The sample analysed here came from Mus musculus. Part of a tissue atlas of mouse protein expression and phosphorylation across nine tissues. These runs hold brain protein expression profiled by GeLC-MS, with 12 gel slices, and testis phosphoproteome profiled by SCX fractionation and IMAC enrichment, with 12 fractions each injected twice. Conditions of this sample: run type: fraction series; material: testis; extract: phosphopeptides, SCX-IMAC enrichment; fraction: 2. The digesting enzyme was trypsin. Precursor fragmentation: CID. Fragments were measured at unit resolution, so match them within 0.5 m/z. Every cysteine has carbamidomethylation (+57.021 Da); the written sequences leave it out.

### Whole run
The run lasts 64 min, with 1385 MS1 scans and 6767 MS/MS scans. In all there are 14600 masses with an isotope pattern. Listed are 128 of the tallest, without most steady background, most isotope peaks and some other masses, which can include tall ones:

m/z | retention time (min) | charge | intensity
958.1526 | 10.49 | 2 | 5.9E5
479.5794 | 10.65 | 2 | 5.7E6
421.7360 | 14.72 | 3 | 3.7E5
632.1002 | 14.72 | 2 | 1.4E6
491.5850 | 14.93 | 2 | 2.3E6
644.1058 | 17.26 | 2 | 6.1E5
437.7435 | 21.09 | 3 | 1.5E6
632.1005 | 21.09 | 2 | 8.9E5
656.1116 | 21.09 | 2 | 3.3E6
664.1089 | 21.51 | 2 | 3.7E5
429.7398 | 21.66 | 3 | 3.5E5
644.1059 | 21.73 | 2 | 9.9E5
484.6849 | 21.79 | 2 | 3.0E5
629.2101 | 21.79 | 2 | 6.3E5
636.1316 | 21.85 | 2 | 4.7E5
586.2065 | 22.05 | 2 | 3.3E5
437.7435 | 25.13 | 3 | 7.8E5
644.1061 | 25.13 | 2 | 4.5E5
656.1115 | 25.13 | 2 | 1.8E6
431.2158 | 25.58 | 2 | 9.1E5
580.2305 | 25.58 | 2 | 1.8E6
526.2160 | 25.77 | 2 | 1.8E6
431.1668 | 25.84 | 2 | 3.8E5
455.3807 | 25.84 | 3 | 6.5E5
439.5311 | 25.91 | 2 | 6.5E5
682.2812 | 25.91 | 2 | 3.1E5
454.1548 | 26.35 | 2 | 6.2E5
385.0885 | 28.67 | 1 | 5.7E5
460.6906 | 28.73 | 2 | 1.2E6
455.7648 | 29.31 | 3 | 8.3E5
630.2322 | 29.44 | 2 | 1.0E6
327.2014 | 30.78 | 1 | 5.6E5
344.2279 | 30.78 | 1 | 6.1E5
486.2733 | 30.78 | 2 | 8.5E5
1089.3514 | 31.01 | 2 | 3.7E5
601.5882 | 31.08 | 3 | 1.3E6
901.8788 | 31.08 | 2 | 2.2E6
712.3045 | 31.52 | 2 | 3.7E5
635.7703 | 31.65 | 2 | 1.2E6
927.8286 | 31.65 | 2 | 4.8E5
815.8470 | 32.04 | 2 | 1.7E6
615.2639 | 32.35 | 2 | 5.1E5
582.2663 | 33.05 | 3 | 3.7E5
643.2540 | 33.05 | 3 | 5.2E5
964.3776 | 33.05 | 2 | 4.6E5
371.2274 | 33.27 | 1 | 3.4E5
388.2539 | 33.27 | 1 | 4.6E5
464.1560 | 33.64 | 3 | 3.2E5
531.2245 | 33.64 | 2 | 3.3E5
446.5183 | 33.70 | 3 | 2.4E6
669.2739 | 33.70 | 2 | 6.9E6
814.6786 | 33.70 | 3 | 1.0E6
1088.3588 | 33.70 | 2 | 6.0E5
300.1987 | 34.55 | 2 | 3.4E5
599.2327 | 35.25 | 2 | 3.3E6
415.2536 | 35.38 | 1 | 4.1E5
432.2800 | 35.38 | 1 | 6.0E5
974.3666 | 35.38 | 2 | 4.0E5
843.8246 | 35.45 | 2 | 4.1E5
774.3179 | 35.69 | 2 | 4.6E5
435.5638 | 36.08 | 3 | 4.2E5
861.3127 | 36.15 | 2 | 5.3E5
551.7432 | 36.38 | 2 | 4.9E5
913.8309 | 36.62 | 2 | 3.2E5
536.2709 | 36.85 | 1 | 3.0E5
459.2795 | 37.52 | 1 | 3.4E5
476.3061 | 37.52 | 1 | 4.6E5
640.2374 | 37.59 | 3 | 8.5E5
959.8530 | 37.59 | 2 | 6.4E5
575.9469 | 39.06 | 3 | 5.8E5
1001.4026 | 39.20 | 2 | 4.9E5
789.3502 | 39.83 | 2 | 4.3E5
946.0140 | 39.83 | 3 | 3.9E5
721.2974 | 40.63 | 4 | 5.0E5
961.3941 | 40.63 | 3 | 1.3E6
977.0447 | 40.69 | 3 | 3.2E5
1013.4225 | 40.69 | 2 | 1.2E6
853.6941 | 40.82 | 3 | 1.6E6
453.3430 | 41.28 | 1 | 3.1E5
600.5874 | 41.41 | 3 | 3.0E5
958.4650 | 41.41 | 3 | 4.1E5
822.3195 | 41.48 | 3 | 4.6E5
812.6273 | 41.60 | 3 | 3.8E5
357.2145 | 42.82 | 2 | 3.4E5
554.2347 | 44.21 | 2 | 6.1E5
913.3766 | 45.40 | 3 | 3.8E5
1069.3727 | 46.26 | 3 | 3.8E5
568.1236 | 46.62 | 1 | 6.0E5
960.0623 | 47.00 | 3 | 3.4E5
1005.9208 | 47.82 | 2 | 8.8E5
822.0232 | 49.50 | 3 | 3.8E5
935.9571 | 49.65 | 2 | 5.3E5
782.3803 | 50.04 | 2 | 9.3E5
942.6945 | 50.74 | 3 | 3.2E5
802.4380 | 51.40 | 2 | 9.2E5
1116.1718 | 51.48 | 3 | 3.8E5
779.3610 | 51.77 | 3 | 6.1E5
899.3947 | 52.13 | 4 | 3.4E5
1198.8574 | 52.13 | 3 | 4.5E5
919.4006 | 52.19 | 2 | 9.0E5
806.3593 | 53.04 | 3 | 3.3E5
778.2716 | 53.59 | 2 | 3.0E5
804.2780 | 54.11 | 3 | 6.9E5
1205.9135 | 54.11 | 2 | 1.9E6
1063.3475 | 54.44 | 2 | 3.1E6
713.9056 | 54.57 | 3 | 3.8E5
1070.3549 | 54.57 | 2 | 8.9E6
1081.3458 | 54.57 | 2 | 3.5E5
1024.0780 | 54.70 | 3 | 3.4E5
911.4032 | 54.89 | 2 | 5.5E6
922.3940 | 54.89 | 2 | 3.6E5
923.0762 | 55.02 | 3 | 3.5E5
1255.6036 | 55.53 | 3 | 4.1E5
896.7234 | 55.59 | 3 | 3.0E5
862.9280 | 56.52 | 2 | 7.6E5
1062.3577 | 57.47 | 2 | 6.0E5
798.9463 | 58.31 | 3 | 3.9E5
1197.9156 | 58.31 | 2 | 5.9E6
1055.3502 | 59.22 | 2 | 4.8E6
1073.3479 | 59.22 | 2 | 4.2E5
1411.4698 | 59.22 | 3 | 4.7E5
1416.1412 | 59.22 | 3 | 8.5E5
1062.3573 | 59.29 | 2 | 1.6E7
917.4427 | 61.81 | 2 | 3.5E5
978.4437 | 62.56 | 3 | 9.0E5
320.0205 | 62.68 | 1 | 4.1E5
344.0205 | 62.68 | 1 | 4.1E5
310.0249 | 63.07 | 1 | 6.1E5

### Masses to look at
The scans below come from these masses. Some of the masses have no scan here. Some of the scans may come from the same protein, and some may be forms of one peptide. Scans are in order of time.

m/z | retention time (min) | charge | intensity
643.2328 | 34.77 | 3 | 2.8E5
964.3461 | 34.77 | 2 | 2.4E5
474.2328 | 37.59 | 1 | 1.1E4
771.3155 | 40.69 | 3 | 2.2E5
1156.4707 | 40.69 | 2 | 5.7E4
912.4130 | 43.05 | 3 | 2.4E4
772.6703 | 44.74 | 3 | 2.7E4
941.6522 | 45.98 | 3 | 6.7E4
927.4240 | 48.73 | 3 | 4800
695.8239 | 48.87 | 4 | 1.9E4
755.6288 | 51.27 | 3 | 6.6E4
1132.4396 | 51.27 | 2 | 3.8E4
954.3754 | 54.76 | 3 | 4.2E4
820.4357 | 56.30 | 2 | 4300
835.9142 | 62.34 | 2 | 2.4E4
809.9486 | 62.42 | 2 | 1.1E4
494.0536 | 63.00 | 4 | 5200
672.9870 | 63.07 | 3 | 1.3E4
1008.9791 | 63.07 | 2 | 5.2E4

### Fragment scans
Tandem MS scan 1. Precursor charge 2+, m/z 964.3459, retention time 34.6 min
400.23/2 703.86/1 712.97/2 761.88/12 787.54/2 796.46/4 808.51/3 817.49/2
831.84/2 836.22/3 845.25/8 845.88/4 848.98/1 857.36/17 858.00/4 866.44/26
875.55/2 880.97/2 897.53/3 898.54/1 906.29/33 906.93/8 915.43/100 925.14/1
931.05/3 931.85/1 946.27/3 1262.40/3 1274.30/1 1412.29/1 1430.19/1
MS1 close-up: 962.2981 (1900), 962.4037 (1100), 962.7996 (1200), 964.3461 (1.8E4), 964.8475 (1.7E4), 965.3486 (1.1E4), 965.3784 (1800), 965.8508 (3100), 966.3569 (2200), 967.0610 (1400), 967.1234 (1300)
Peptide: S(ph)AS(ph)PYPTHCLSS(ph)PQR (moderate); or S(ph)AS(ph)PYPTHCLS(ph)SPQR (very low)
From: Zinc finger CCCH domain-containing protein 13 (Zc3h13, E9Q784)
Marked peaks for the first candidate: 915.43 -> precursor-H3PO4++, 761.88 -> y12++, 845.25 -> y13++, 796.46 -> y13-H3PO4++, 1262.40 -> y10, 400.23 -> y3

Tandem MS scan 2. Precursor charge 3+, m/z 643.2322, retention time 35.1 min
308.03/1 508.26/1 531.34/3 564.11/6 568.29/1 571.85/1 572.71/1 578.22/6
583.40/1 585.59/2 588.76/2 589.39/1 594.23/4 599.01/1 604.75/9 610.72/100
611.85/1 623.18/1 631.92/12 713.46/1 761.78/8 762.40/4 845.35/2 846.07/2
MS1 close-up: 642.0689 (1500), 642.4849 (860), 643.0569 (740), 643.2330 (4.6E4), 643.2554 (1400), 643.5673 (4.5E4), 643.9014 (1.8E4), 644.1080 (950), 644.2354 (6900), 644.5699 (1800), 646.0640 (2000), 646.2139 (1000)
Peptide: S(ph)AS(ph)PYPTHCLSS(ph)PQR (moderate); or S(ph)AS(ph)PYPTHCLS(ph)SPQR (very low)
From: Zinc finger CCCH domain-containing protein 13 (Zc3h13, E9Q784)
Marked peaks for the first candidate: 610.72 -> precursor-H3PO4+++, 631.92 -> y10++, 761.78 -> y12++, 564.11 -> y13+++, 531.34 -> y13-H3PO4+++, 845.35 -> y13++

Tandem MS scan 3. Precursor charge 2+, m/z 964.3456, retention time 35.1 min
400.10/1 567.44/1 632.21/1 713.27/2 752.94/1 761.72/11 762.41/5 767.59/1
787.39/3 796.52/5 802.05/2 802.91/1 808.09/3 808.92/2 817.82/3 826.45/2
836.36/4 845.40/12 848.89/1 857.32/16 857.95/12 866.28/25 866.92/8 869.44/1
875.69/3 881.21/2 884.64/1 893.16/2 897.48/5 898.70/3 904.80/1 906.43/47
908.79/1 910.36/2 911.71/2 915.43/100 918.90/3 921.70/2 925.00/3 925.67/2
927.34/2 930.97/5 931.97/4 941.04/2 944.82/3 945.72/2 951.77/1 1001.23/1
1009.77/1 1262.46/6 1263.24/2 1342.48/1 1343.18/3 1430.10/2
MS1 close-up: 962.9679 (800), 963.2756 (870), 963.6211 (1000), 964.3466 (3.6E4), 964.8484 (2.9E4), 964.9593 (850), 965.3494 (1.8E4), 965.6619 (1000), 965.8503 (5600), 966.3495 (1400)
Peptide: S(ph)AS(ph)PYPTHCLSS(ph)PQR (high); or S(ph)AS(ph)PYPTHCLS(ph)SPQR (very low)
From: Zinc finger CCCH domain-containing protein 13 (Zc3h13, E9Q784)
Marked peaks for the first candidate: 915.43 -> precursor-H3PO4++, 845.40 -> y13++, 761.72 -> y12++, 1262.46 -> y10, 796.52 -> y13-H3PO4++

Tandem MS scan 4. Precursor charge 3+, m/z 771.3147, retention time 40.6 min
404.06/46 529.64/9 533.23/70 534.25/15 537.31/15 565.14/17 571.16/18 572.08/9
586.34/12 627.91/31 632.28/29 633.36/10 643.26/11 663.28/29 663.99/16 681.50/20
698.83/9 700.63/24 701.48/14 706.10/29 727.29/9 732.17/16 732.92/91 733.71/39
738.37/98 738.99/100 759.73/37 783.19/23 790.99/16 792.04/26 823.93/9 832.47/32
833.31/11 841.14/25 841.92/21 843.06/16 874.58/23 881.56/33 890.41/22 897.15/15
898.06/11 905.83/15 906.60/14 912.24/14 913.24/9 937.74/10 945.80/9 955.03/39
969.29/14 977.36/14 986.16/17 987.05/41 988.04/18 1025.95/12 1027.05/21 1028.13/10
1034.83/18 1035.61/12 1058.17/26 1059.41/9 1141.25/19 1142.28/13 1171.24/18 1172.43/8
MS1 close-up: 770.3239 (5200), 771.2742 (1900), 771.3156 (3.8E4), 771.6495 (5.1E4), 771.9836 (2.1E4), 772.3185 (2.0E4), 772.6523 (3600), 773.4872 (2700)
Peptide: ATS(ph)PKS(ph)PSAALNDS(ph)LVECPK (moderate); or AT(ph)SPKS(ph)PSAALNDS(ph)LVECPK (very low)
From: Centrosomal protein of 55 kDa (Cep55, Q8BT07)
Marked peaks for the first candidate: 738.99 -> precursor-H3PO4+++, 533.23 -> y4, 404.06 -> y3, 987.05 -> y17++ or b9, 955.03 -> b17++, 627.91 -> y10++, 663.28 -> y11++, 632.28 -> y5, 1058.17 -> b10, 841.14 -> b16-H3PO4++ or b15++, 700.63 -> b13++, 874.58 -> y15++, 890.41 -> b16++, 1141.25 -> y9, 1171.24 -> b11, 565.14 -> b5, 732.17 -> b6, 790.99 -> y14++, 534.25 -> y4 isotope, 905.83 -> b17-H3PO4++, 537.31 -> b11-H3PO4++, 912.24 -> y7, 969.29 -> b9-H2O, 1142.28 -> y9 isotope, 586.34 -> b11++, 643.26 -> b12++, 633.36 -> y5 isotope, 913.24 -> y7 isotope, 698.83 -> y12++, 529.64 -> b10++, 1172.43 -> b11 isotope

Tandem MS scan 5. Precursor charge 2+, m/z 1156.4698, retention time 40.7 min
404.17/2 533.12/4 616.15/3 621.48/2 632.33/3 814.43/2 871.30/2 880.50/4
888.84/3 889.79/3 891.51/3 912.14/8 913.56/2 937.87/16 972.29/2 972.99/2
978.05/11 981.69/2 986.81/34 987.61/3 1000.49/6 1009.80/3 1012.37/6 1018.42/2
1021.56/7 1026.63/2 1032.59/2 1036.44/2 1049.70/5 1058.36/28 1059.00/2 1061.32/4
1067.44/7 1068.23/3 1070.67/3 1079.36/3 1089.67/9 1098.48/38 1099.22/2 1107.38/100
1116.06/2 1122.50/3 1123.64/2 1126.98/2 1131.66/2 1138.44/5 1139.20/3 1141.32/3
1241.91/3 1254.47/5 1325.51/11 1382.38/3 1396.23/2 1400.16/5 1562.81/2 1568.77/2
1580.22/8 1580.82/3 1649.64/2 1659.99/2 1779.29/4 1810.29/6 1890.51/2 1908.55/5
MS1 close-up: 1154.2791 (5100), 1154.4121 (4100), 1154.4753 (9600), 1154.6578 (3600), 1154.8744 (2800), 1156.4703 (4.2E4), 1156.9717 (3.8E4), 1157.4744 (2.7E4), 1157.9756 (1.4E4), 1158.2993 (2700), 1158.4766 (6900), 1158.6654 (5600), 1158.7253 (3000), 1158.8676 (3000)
Peptide: ATS(ph)PKS(ph)PSAALNDS(ph)LVECPK (high)
From: Centrosomal protein of 55 kDa (Cep55, Q8BT07)
Marked peaks: 1107.38 -> precursor-H3PO4++, 986.81 -> y17++, 1058.36 -> b10, 937.87 -> y17-H3PO4++, 978.05 -> y17-H2O++, 1325.51 -> y11, 912.14 -> y7, 1021.56 -> y18-H3PO4++, 1254.47 -> y10, 1908.55 -> b17, 533.12 -> y4, 632.33 -> y5, 1382.38 -> b13-H2O, 1141.32 -> y9, 814.43 -> y7-H3PO4, 404.17 -> y3, 1890.51 -> b17-H2O, 1649.64 -> y15-H3PO4

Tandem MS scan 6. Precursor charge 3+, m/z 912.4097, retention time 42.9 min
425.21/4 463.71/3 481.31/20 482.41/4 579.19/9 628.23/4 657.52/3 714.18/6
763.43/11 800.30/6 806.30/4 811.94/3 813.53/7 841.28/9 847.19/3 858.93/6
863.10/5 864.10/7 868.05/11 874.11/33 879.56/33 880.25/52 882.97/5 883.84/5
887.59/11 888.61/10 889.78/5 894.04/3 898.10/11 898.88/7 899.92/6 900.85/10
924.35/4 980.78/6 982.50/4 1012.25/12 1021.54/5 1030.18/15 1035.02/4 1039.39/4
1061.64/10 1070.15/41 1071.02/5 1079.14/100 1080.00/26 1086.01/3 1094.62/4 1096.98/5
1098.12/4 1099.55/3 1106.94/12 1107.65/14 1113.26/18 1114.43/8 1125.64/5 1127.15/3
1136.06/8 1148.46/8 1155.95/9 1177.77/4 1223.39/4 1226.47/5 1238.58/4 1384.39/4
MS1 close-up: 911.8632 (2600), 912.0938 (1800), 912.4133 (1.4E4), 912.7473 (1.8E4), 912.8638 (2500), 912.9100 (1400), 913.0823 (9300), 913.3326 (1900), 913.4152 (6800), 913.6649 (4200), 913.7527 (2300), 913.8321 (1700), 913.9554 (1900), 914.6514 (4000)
Peptide: LKGS(ph)LPPS(ph)PVSQGTLTSEEELT(ph)PK (moderate)
From: Inner centromere protein (Incenp, Q9WU62), if the peptide is right
Marked peaks: 1079.14 -> y19++, 880.25 -> precursor-H3PO4+++, 481.31 -> b5-H3PO4, 1113.26 -> y9, 1030.18 -> y18++ or y19-H3PO4++, 1106.94 -> b21-H3PO4++, 1012.25 -> y8, 898.10 -> y16++, 579.19 -> b5, 841.28 -> y15-NH3++ or y15-H2O++, 1155.95 -> b21++, 1114.43 -> y9 isotope, 813.53 -> b16-H3PO4++, 800.30 -> y14++, 1226.47 -> y10, 1384.39 -> y12, 1223.39 -> b11, 425.21 -> y3, 482.41 -> b5-H3PO4 isotope, 1035.02 -> b19++, 1099.55 -> b20++, 811.94 -> b15++

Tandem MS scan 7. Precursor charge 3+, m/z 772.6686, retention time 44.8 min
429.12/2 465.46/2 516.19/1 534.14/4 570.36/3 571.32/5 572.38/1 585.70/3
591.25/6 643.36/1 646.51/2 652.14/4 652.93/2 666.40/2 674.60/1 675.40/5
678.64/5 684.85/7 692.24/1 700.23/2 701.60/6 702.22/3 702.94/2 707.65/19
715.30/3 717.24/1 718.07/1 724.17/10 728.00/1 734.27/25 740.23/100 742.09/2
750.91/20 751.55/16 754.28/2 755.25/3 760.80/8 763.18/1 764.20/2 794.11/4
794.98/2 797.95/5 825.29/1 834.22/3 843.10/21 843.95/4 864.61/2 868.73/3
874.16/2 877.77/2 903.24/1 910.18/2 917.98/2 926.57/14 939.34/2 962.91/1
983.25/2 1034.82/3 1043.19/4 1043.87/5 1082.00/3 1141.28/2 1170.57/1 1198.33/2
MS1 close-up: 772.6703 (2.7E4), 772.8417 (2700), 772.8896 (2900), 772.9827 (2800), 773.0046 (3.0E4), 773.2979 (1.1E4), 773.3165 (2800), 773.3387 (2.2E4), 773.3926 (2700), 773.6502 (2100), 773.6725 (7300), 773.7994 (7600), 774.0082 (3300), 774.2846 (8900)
Peptide: S(ph)PSLS(ph)PSPPS(ph)PIEKTPLGER (low); or S(ph)PSLS(ph)PSPPSPIEKT(ph)PLGER (very low); or SPS(ph)LS(ph)PSPPS(ph)PIEKTPLGER (very low); or S(ph)PSLSPS(ph)PPS(ph)PIEKTPLGER (very low)
From: Microtubule-associated protein 1B (Map1b, P14873), if the peptide is right
Marked peaks for the first candidate: 740.23 -> precursor-H3PO4+++, 843.10 -> y15++, 750.91 -> y13++, 926.57 -> y16++, 571.32 -> y5, 534.14 -> b5-H3PO4, 794.11 -> y15-H3PO4++, 570.36 -> y10++, 572.38 -> y5 isotope

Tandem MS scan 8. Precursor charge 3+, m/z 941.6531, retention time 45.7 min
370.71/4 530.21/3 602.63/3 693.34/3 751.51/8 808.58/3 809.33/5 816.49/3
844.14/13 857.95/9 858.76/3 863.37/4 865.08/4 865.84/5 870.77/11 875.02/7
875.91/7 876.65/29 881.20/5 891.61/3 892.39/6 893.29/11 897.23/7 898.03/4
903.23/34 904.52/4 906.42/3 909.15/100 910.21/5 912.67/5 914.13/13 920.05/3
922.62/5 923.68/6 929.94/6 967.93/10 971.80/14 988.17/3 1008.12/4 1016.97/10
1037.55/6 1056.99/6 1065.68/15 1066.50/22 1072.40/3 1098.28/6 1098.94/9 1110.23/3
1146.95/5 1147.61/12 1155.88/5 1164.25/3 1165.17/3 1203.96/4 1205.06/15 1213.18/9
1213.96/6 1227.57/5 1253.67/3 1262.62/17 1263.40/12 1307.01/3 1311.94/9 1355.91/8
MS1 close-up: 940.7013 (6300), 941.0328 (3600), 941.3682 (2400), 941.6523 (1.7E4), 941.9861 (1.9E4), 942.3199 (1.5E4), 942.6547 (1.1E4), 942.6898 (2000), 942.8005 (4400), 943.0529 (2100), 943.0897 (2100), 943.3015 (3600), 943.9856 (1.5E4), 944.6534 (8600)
Peptide: ISVDDYGMDLNS(ph)DDS(ph)TDDES(ph)HPR (very low); or ISVDDYGMDLNS(ph)DDS(ph)T(ph)DDESHPR (very low); or ISVDDYGMDLNS(ph)DDST(ph)DDES(ph)HPR (very low); or ISVDDYGMDLNSDDS(ph)T(ph)DDES(ph)HPR (very low)
From: Inner centromere protein (Incenp, Q9WU62)
Marked peaks for the first candidate: 909.15 -> precursor-H3PO4+++, 1262.62 -> y20++, 1205.06 -> y19++, 1065.68 -> y17++, 971.80 -> y15++, 914.13 -> y14++, 1147.61 -> y18++, 1016.97 -> y17-H3PO4++, 857.95 -> y13++, 1311.94 -> y21++, 1037.55 -> y16++, 1155.88 -> y19-H3PO4++, 1227.57 -> b21-H3PO4++, 863.37 -> b8-H2O, 530.21 -> b5, 693.34 -> b6

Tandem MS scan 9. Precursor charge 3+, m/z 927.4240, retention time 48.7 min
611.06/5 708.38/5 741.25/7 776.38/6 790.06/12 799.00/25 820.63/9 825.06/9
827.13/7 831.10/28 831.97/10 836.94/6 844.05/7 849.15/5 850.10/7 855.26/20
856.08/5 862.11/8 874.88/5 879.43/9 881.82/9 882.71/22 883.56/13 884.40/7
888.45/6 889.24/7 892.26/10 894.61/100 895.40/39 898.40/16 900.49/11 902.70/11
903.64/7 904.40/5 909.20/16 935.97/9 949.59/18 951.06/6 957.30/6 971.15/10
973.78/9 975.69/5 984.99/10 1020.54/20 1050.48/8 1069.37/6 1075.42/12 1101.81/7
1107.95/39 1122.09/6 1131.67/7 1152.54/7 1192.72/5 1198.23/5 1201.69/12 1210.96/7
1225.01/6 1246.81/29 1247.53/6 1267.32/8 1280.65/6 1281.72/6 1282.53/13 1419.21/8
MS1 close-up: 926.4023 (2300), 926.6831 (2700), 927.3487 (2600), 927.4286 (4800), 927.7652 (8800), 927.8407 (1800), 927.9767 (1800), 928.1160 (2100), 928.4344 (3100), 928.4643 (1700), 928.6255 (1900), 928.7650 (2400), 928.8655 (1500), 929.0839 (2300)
Peptide: ATAAAAAAAAAASVASAS(ph)SSSTAGS(ph)PTVLTK (very low); or ATAAAAAAAAAASVASASS(ph)SSTAGS(ph)PTVLTK (very low); or ATAAAAAAAAAASVASASSSS(ph)TAGS(ph)PTVLTK (very low); or ATAAAAAAAAAASVASASSS(ph)STAGS(ph)PTVLTK (very low)
From: Inner centromere protein (Incenp, Q9WU62), if the peptide is right
Marked peaks for the first candidate: 894.61 -> precursor-H3PO4+++, 882.71 -> y8, 1020.54 -> y21++, 949.59 -> y19++, 1201.69 -> b28-H2O++, 900.49 -> y19-H3PO4++, 984.99 -> y20++, 820.63 -> b20++, 935.97 -> y20-H3PO4++, 1267.32 -> b29++, 1198.23 -> y26++

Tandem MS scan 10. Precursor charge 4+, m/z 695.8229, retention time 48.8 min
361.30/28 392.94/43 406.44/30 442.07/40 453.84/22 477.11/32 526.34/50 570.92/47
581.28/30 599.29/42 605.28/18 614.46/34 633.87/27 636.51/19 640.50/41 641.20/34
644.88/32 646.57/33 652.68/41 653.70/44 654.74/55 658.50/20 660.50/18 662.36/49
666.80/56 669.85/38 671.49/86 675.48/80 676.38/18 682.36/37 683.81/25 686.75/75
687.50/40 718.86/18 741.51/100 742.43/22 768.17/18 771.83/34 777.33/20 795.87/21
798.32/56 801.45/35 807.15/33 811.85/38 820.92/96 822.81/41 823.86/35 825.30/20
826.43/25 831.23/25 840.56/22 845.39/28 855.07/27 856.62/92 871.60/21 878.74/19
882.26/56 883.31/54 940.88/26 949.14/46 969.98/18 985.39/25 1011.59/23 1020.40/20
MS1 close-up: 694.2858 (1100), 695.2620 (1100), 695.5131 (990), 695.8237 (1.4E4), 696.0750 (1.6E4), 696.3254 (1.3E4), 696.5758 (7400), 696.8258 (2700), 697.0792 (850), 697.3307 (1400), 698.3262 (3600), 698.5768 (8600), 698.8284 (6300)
Peptide: ATAAAAAAAAAASVASASSSS(ph)TAGS(ph)PTVLTK (very low); or ATAAAAAAAAAASVASASSSST(ph)AGS(ph)PTVLTK (very low); or ATAAAAAAAAAASVASASSS(ph)STAGS(ph)PTVLTK (very low)
From: Inner centromere protein (Incenp, Q9WU62), if the peptide is right
Marked peaks for the first candidate: 820.92 -> y16++, 856.62 -> y17++, 671.49 -> precursor-H3PO4++++, 882.26 -> y8, 570.92 -> b15++, 599.29 -> b8, 614.46 -> b16++, 361.30 -> y3, 985.39 -> y20++, 825.30 -> y7, 658.50 -> y6, 1020.40 -> y21++, 777.33 -> y15++, 605.28 -> b16-H2O++

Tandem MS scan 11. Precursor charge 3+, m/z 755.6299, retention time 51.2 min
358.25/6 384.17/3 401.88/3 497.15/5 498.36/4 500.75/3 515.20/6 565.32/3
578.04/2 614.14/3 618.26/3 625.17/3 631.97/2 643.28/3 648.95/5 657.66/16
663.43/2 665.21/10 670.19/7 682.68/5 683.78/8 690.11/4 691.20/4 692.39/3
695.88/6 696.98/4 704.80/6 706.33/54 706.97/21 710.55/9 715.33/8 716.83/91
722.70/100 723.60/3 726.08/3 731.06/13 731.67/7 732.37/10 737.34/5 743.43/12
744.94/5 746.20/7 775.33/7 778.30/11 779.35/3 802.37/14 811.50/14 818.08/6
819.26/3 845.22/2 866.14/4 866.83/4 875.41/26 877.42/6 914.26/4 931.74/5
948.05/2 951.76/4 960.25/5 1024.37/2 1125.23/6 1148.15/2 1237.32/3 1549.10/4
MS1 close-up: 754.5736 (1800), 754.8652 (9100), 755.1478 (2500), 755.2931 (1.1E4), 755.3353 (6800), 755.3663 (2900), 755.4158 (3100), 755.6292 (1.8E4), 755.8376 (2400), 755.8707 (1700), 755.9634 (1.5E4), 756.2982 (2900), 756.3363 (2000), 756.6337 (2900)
Peptide: ASWGLQDS(ph)PGST(ph)DSPWQER via the M+1 peak (low); or ASWGLQDS(ph)PGS(ph)TDSPWQER via the M+1 peak (very low)
From: Inner centromere protein (Incenp, Q9WU62)
Marked peaks for the first candidate: 722.70 -> precursor-H3PO4+++, 875.41 -> y14++, 802.37 -> y6, 811.50 -> y13++, 665.21 -> b12-H2O++, 715.33 -> y5, 670.19 -> y11++, 358.25 -> y5++, 515.20 -> b5, 704.80 -> y12-H3PO4++, 960.25 -> y16++, 682.68 -> b13-H3PO4++, 497.15 -> b5-H2O, 643.28 -> b6, 500.75 -> y8-H3PO4++, 384.17 -> b4-H2O, 618.26 -> y4

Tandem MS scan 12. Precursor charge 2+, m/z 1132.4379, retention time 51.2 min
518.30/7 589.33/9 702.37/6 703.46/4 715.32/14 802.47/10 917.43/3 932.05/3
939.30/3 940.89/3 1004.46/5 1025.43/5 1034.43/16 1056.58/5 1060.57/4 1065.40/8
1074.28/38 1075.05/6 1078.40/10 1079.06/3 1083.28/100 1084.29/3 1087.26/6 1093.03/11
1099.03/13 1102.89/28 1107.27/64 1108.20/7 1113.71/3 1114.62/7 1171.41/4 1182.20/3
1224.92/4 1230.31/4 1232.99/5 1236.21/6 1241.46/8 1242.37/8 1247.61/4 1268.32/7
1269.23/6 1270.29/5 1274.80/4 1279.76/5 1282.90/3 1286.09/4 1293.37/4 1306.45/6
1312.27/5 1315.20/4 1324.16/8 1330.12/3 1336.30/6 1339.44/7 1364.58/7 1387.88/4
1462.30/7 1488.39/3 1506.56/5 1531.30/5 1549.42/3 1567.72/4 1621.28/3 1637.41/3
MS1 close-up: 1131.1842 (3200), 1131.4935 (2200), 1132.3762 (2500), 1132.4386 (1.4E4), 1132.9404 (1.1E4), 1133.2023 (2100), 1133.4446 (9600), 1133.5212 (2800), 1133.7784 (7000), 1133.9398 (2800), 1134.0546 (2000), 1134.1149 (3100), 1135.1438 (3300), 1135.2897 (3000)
Peptide: ASWGLQDS(ph)PGS(ph)TDSPWQER (moderate); or ASWGLQDS(ph)PGST(ph)DSPWQER (very low)
From: Inner centromere protein (Incenp, Q9WU62)
Marked peaks for the first candidate: 1083.28 -> precursor-H3PO4++, 715.32 -> y5, 802.47 -> y6 or y13-H2O++, 1242.37 -> y10, 1241.46 -> y11-H3PO4, 1339.44 -> y11, 1462.30 -> b13, 1364.58 -> b13-H3PO4, 1506.56 -> y12, 1488.39 -> y12-H2O, 917.43 -> y7, 1549.42 -> b14

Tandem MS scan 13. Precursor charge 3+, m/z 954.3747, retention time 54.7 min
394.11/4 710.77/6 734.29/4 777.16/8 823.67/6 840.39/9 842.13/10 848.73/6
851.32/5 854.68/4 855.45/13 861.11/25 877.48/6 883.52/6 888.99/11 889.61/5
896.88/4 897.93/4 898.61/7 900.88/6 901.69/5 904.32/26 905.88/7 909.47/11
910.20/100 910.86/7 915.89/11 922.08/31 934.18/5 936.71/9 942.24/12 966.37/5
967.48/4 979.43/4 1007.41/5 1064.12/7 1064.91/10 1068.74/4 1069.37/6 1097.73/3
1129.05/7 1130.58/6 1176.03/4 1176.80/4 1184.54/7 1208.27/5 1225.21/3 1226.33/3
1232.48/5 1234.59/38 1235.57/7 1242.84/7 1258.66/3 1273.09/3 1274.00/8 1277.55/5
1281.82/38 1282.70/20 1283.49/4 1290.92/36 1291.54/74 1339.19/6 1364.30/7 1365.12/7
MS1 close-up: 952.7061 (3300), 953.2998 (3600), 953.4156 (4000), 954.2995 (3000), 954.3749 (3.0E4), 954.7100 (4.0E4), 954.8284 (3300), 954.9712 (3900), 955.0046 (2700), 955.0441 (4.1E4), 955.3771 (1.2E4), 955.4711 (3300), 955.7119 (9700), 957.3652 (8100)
Peptide: EESTSAENMSLETLRNS(ph)S(ph)PEDLFD (moderate); or EESTSAENMS(ph)LETLRNSS(ph)PEDLFD (very low); or EESTSAENMSLET(ph)LRNSS(ph)PEDLFD (very low)
From: DNA repair protein XRCC4 (Xrcc4, Q924T3)
Marked peaks for the first candidate: 1234.59 -> b21++, 1290.92 -> b22++, 922.08 -> precursor-H3PO4+++, 942.24 -> y15++, 1064.91 -> y17++, 842.13 -> y13++, 777.16 -> y12++, 1129.05 -> y18++, 898.61 -> y14++, 1069.37 -> y8, 1208.27 -> y20++, 1007.41 -> y16++, 979.43 -> b9, 896.88 -> b16++, 394.11 -> y3, 734.29 -> b7, 1258.66 -> y21++

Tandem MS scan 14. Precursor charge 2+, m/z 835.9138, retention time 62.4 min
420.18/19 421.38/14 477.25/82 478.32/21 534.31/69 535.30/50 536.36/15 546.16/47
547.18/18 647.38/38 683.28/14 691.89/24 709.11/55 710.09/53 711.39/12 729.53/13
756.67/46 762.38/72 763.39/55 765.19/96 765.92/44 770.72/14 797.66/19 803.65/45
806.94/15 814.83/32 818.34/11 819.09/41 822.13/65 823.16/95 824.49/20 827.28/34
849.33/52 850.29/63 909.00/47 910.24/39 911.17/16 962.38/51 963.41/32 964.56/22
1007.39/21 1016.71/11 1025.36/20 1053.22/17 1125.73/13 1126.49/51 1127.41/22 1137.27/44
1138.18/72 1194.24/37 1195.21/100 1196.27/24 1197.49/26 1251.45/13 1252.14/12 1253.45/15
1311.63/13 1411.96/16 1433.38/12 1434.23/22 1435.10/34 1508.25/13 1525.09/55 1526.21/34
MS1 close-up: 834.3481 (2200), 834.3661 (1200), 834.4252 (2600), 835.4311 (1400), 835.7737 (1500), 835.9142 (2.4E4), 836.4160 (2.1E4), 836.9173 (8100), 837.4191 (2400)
Peptide: (carb)-VFANAYLSDLGGCIK (high)
From: Aldehyde dehydrogenase 1A1 (Aldh1a1, P24549)
Marked peaks: 477.25 -> y4, 762.38 -> y7, 534.31 -> y5, 822.13 -> b7, 709.11 -> b6, 849.33 -> y8, 962.38 -> y9, 546.16 -> b5, 1137.27 -> b10, 647.38 -> y6, 963.41 -> y9 isotope, 1007.39 -> b9-NH3, 478.32 -> y4 isotope, 420.18 -> y3, 547.18 -> b5 isotope, 1251.45 -> b12

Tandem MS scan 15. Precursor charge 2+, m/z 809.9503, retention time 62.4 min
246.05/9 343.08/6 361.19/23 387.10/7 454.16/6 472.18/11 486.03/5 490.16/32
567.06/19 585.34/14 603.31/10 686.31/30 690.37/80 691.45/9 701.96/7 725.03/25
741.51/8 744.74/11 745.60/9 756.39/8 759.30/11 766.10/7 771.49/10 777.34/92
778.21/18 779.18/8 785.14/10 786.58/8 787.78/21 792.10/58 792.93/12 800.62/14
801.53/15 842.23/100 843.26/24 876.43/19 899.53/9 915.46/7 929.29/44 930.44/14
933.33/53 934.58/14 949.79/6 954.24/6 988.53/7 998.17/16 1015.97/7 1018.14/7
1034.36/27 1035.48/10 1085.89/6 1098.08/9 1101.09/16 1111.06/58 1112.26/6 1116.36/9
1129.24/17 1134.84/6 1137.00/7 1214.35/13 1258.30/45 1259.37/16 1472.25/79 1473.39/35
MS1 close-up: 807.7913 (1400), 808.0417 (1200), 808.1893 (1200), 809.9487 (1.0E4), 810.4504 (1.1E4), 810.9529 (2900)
Peptide: (carb)-TILTLTGVSSLEDVK (high)
From: Glycerol-3-phosphate phosphatase (Pgp, Q8CHP8)
Marked peaks: 842.23 -> b8, 777.34 -> y7, 690.37 -> y6, 933.33 -> y9, 1258.30 -> b12, 929.29 -> b9, 490.16 -> y4, 686.31 -> b6, 1034.36 -> y10, 843.26 -> b8 isotope, 361.19 -> y3, 567.06 -> b5-H2O, 876.43 -> y8, 778.21 -> y7 isotope, 1259.37 -> b12 isotope, 800.62 -> precursor-H2O++, 930.44 -> b9 isotope, 585.34 -> b5, 472.18 -> b4, 759.30 -> y7-H2O, 1035.48 -> y10 isotope, 603.31 -> y5, 691.45 -> y6 isotope, 246.05 -> y2, 915.46 -> y9-H2O, 988.53 -> a10, 454.16 -> b4-H2O

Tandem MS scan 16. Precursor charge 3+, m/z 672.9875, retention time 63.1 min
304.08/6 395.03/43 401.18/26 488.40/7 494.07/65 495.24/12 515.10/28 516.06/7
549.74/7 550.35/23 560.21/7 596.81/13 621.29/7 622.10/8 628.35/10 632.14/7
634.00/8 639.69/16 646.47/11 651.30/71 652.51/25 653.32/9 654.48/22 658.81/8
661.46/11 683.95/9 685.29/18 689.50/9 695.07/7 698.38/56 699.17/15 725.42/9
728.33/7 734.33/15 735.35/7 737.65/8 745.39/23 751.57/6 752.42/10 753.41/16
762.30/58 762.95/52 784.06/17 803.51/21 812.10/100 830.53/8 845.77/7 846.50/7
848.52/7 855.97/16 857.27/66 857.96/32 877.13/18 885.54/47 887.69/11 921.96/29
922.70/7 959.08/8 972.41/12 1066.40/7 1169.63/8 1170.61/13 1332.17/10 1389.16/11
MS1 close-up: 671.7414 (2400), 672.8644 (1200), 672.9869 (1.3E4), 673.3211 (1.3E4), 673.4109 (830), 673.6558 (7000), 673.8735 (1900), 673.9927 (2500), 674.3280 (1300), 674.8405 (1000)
Peptide: (carb)-GFFVQPTVFSNVTDEMR (high)
From: Aldehyde dehydrogenase 1A1 (Aldh1a1, P24549) (or a close relative)
Marked peaks: 812.10 -> y14++, 651.30 -> y5, 494.07 -> b4, 762.30 -> y13++, 698.38 -> y12++, 885.54 -> y15++, 395.03 -> b3, 921.96 -> b16++, 753.41 -> y13-H2O++, 734.33 -> b13++, 495.24 -> b4 isotope, 689.50 -> y12-H2O++, 683.95 -> b12++, 725.42 -> b13-H2O++, 622.10 -> b5, 959.08 -> y16++, 846.50 -> y7-H2O, 1066.40 -> b9, 549.74 -> y9++

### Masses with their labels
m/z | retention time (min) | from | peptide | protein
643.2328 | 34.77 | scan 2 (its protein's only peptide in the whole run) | S(ph)AS(ph)PYPTHCLSS(ph)PQR (site uncertain) | Zc3h13 (rests on one peptide)
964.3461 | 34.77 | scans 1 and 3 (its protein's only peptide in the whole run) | S(ph)AS(ph)PYPTHCLSS(ph)PQR (site uncertain) | Zc3h13 (rests on one peptide)
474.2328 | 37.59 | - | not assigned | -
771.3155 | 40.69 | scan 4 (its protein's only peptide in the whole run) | ATS(ph)PKS(ph)PSAALNDS(ph)LVECPK (site uncertain) | Cep55 (rests on one peptide)
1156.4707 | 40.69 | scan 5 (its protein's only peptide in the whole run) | ATS(ph)PKS(ph)PSAALNDS(ph)LVECPK | Cep55 (rests on one peptide)
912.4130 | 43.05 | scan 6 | LKGS(ph)LPPS(ph)PVSQGTLTSEEELT(ph)PK (uncertain) | Incenp, if the peptide is right
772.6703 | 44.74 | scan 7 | S(ph)PSLS(ph)PSPPS(ph)PIEKTPLGER (only a guess) | Map1b, if the peptide is right
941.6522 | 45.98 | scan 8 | ISVDDYGMDLNS(ph)DDS(ph)TDDES(ph)HPR (site uncertain) | Incenp
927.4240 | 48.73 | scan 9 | ATAAAAAAAAAASVASAS(ph)SSSTAGS(ph)PTVLTK (only a guess) | Incenp, if the peptide is right
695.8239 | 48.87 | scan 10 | ATAAAAAAAAAASVASASSSS(ph)TAGS(ph)PTVLTK (only a guess) | Incenp, if the peptide is right
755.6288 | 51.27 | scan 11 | ASWGLQDS(ph)PGST(ph)DSPWQER via the M+1 peak (site uncertain) | Incenp
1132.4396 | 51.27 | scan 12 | ASWGLQDS(ph)PGS(ph)TDSPWQER (site uncertain) | Incenp
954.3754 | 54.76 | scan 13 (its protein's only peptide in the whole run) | EESTSAENMSLETLRNS(ph)S(ph)PEDLFD (site uncertain) | Xrcc4 (rests on one peptide)
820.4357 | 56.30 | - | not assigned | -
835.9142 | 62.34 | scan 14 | (carb)-VFANAYLSDLGGCIK | Aldh1a1
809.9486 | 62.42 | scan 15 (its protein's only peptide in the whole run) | (carb)-TILTLTGVSSLEDVK | Pgp (rests on one peptide)
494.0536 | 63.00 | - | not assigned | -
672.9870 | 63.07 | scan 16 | (carb)-GFFVQPTVFSNVTDEMR | Aldh1a1 (or a close relative)
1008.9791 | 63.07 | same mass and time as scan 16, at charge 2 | (carb)-GFFVQPTVFSNVTDEMR | Aldh1a1 (or a close relative)

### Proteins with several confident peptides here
- Scans 8, 11 and 12: 2 peptides of Inner centromere protein (Incenp, Q9WU62). These scans cover residues 238-256 and 785-807 of its 880 residues. Scans 6, 9 and 10 may belong here too.
- Scans 14 and 16: 2 peptides of Aldehyde dehydrogenase 1A1 (Aldh1a1, P24549). These scans cover residues 114-128 and 379-395 of its 501 residues. 1 of the peptides could also come from a close relative.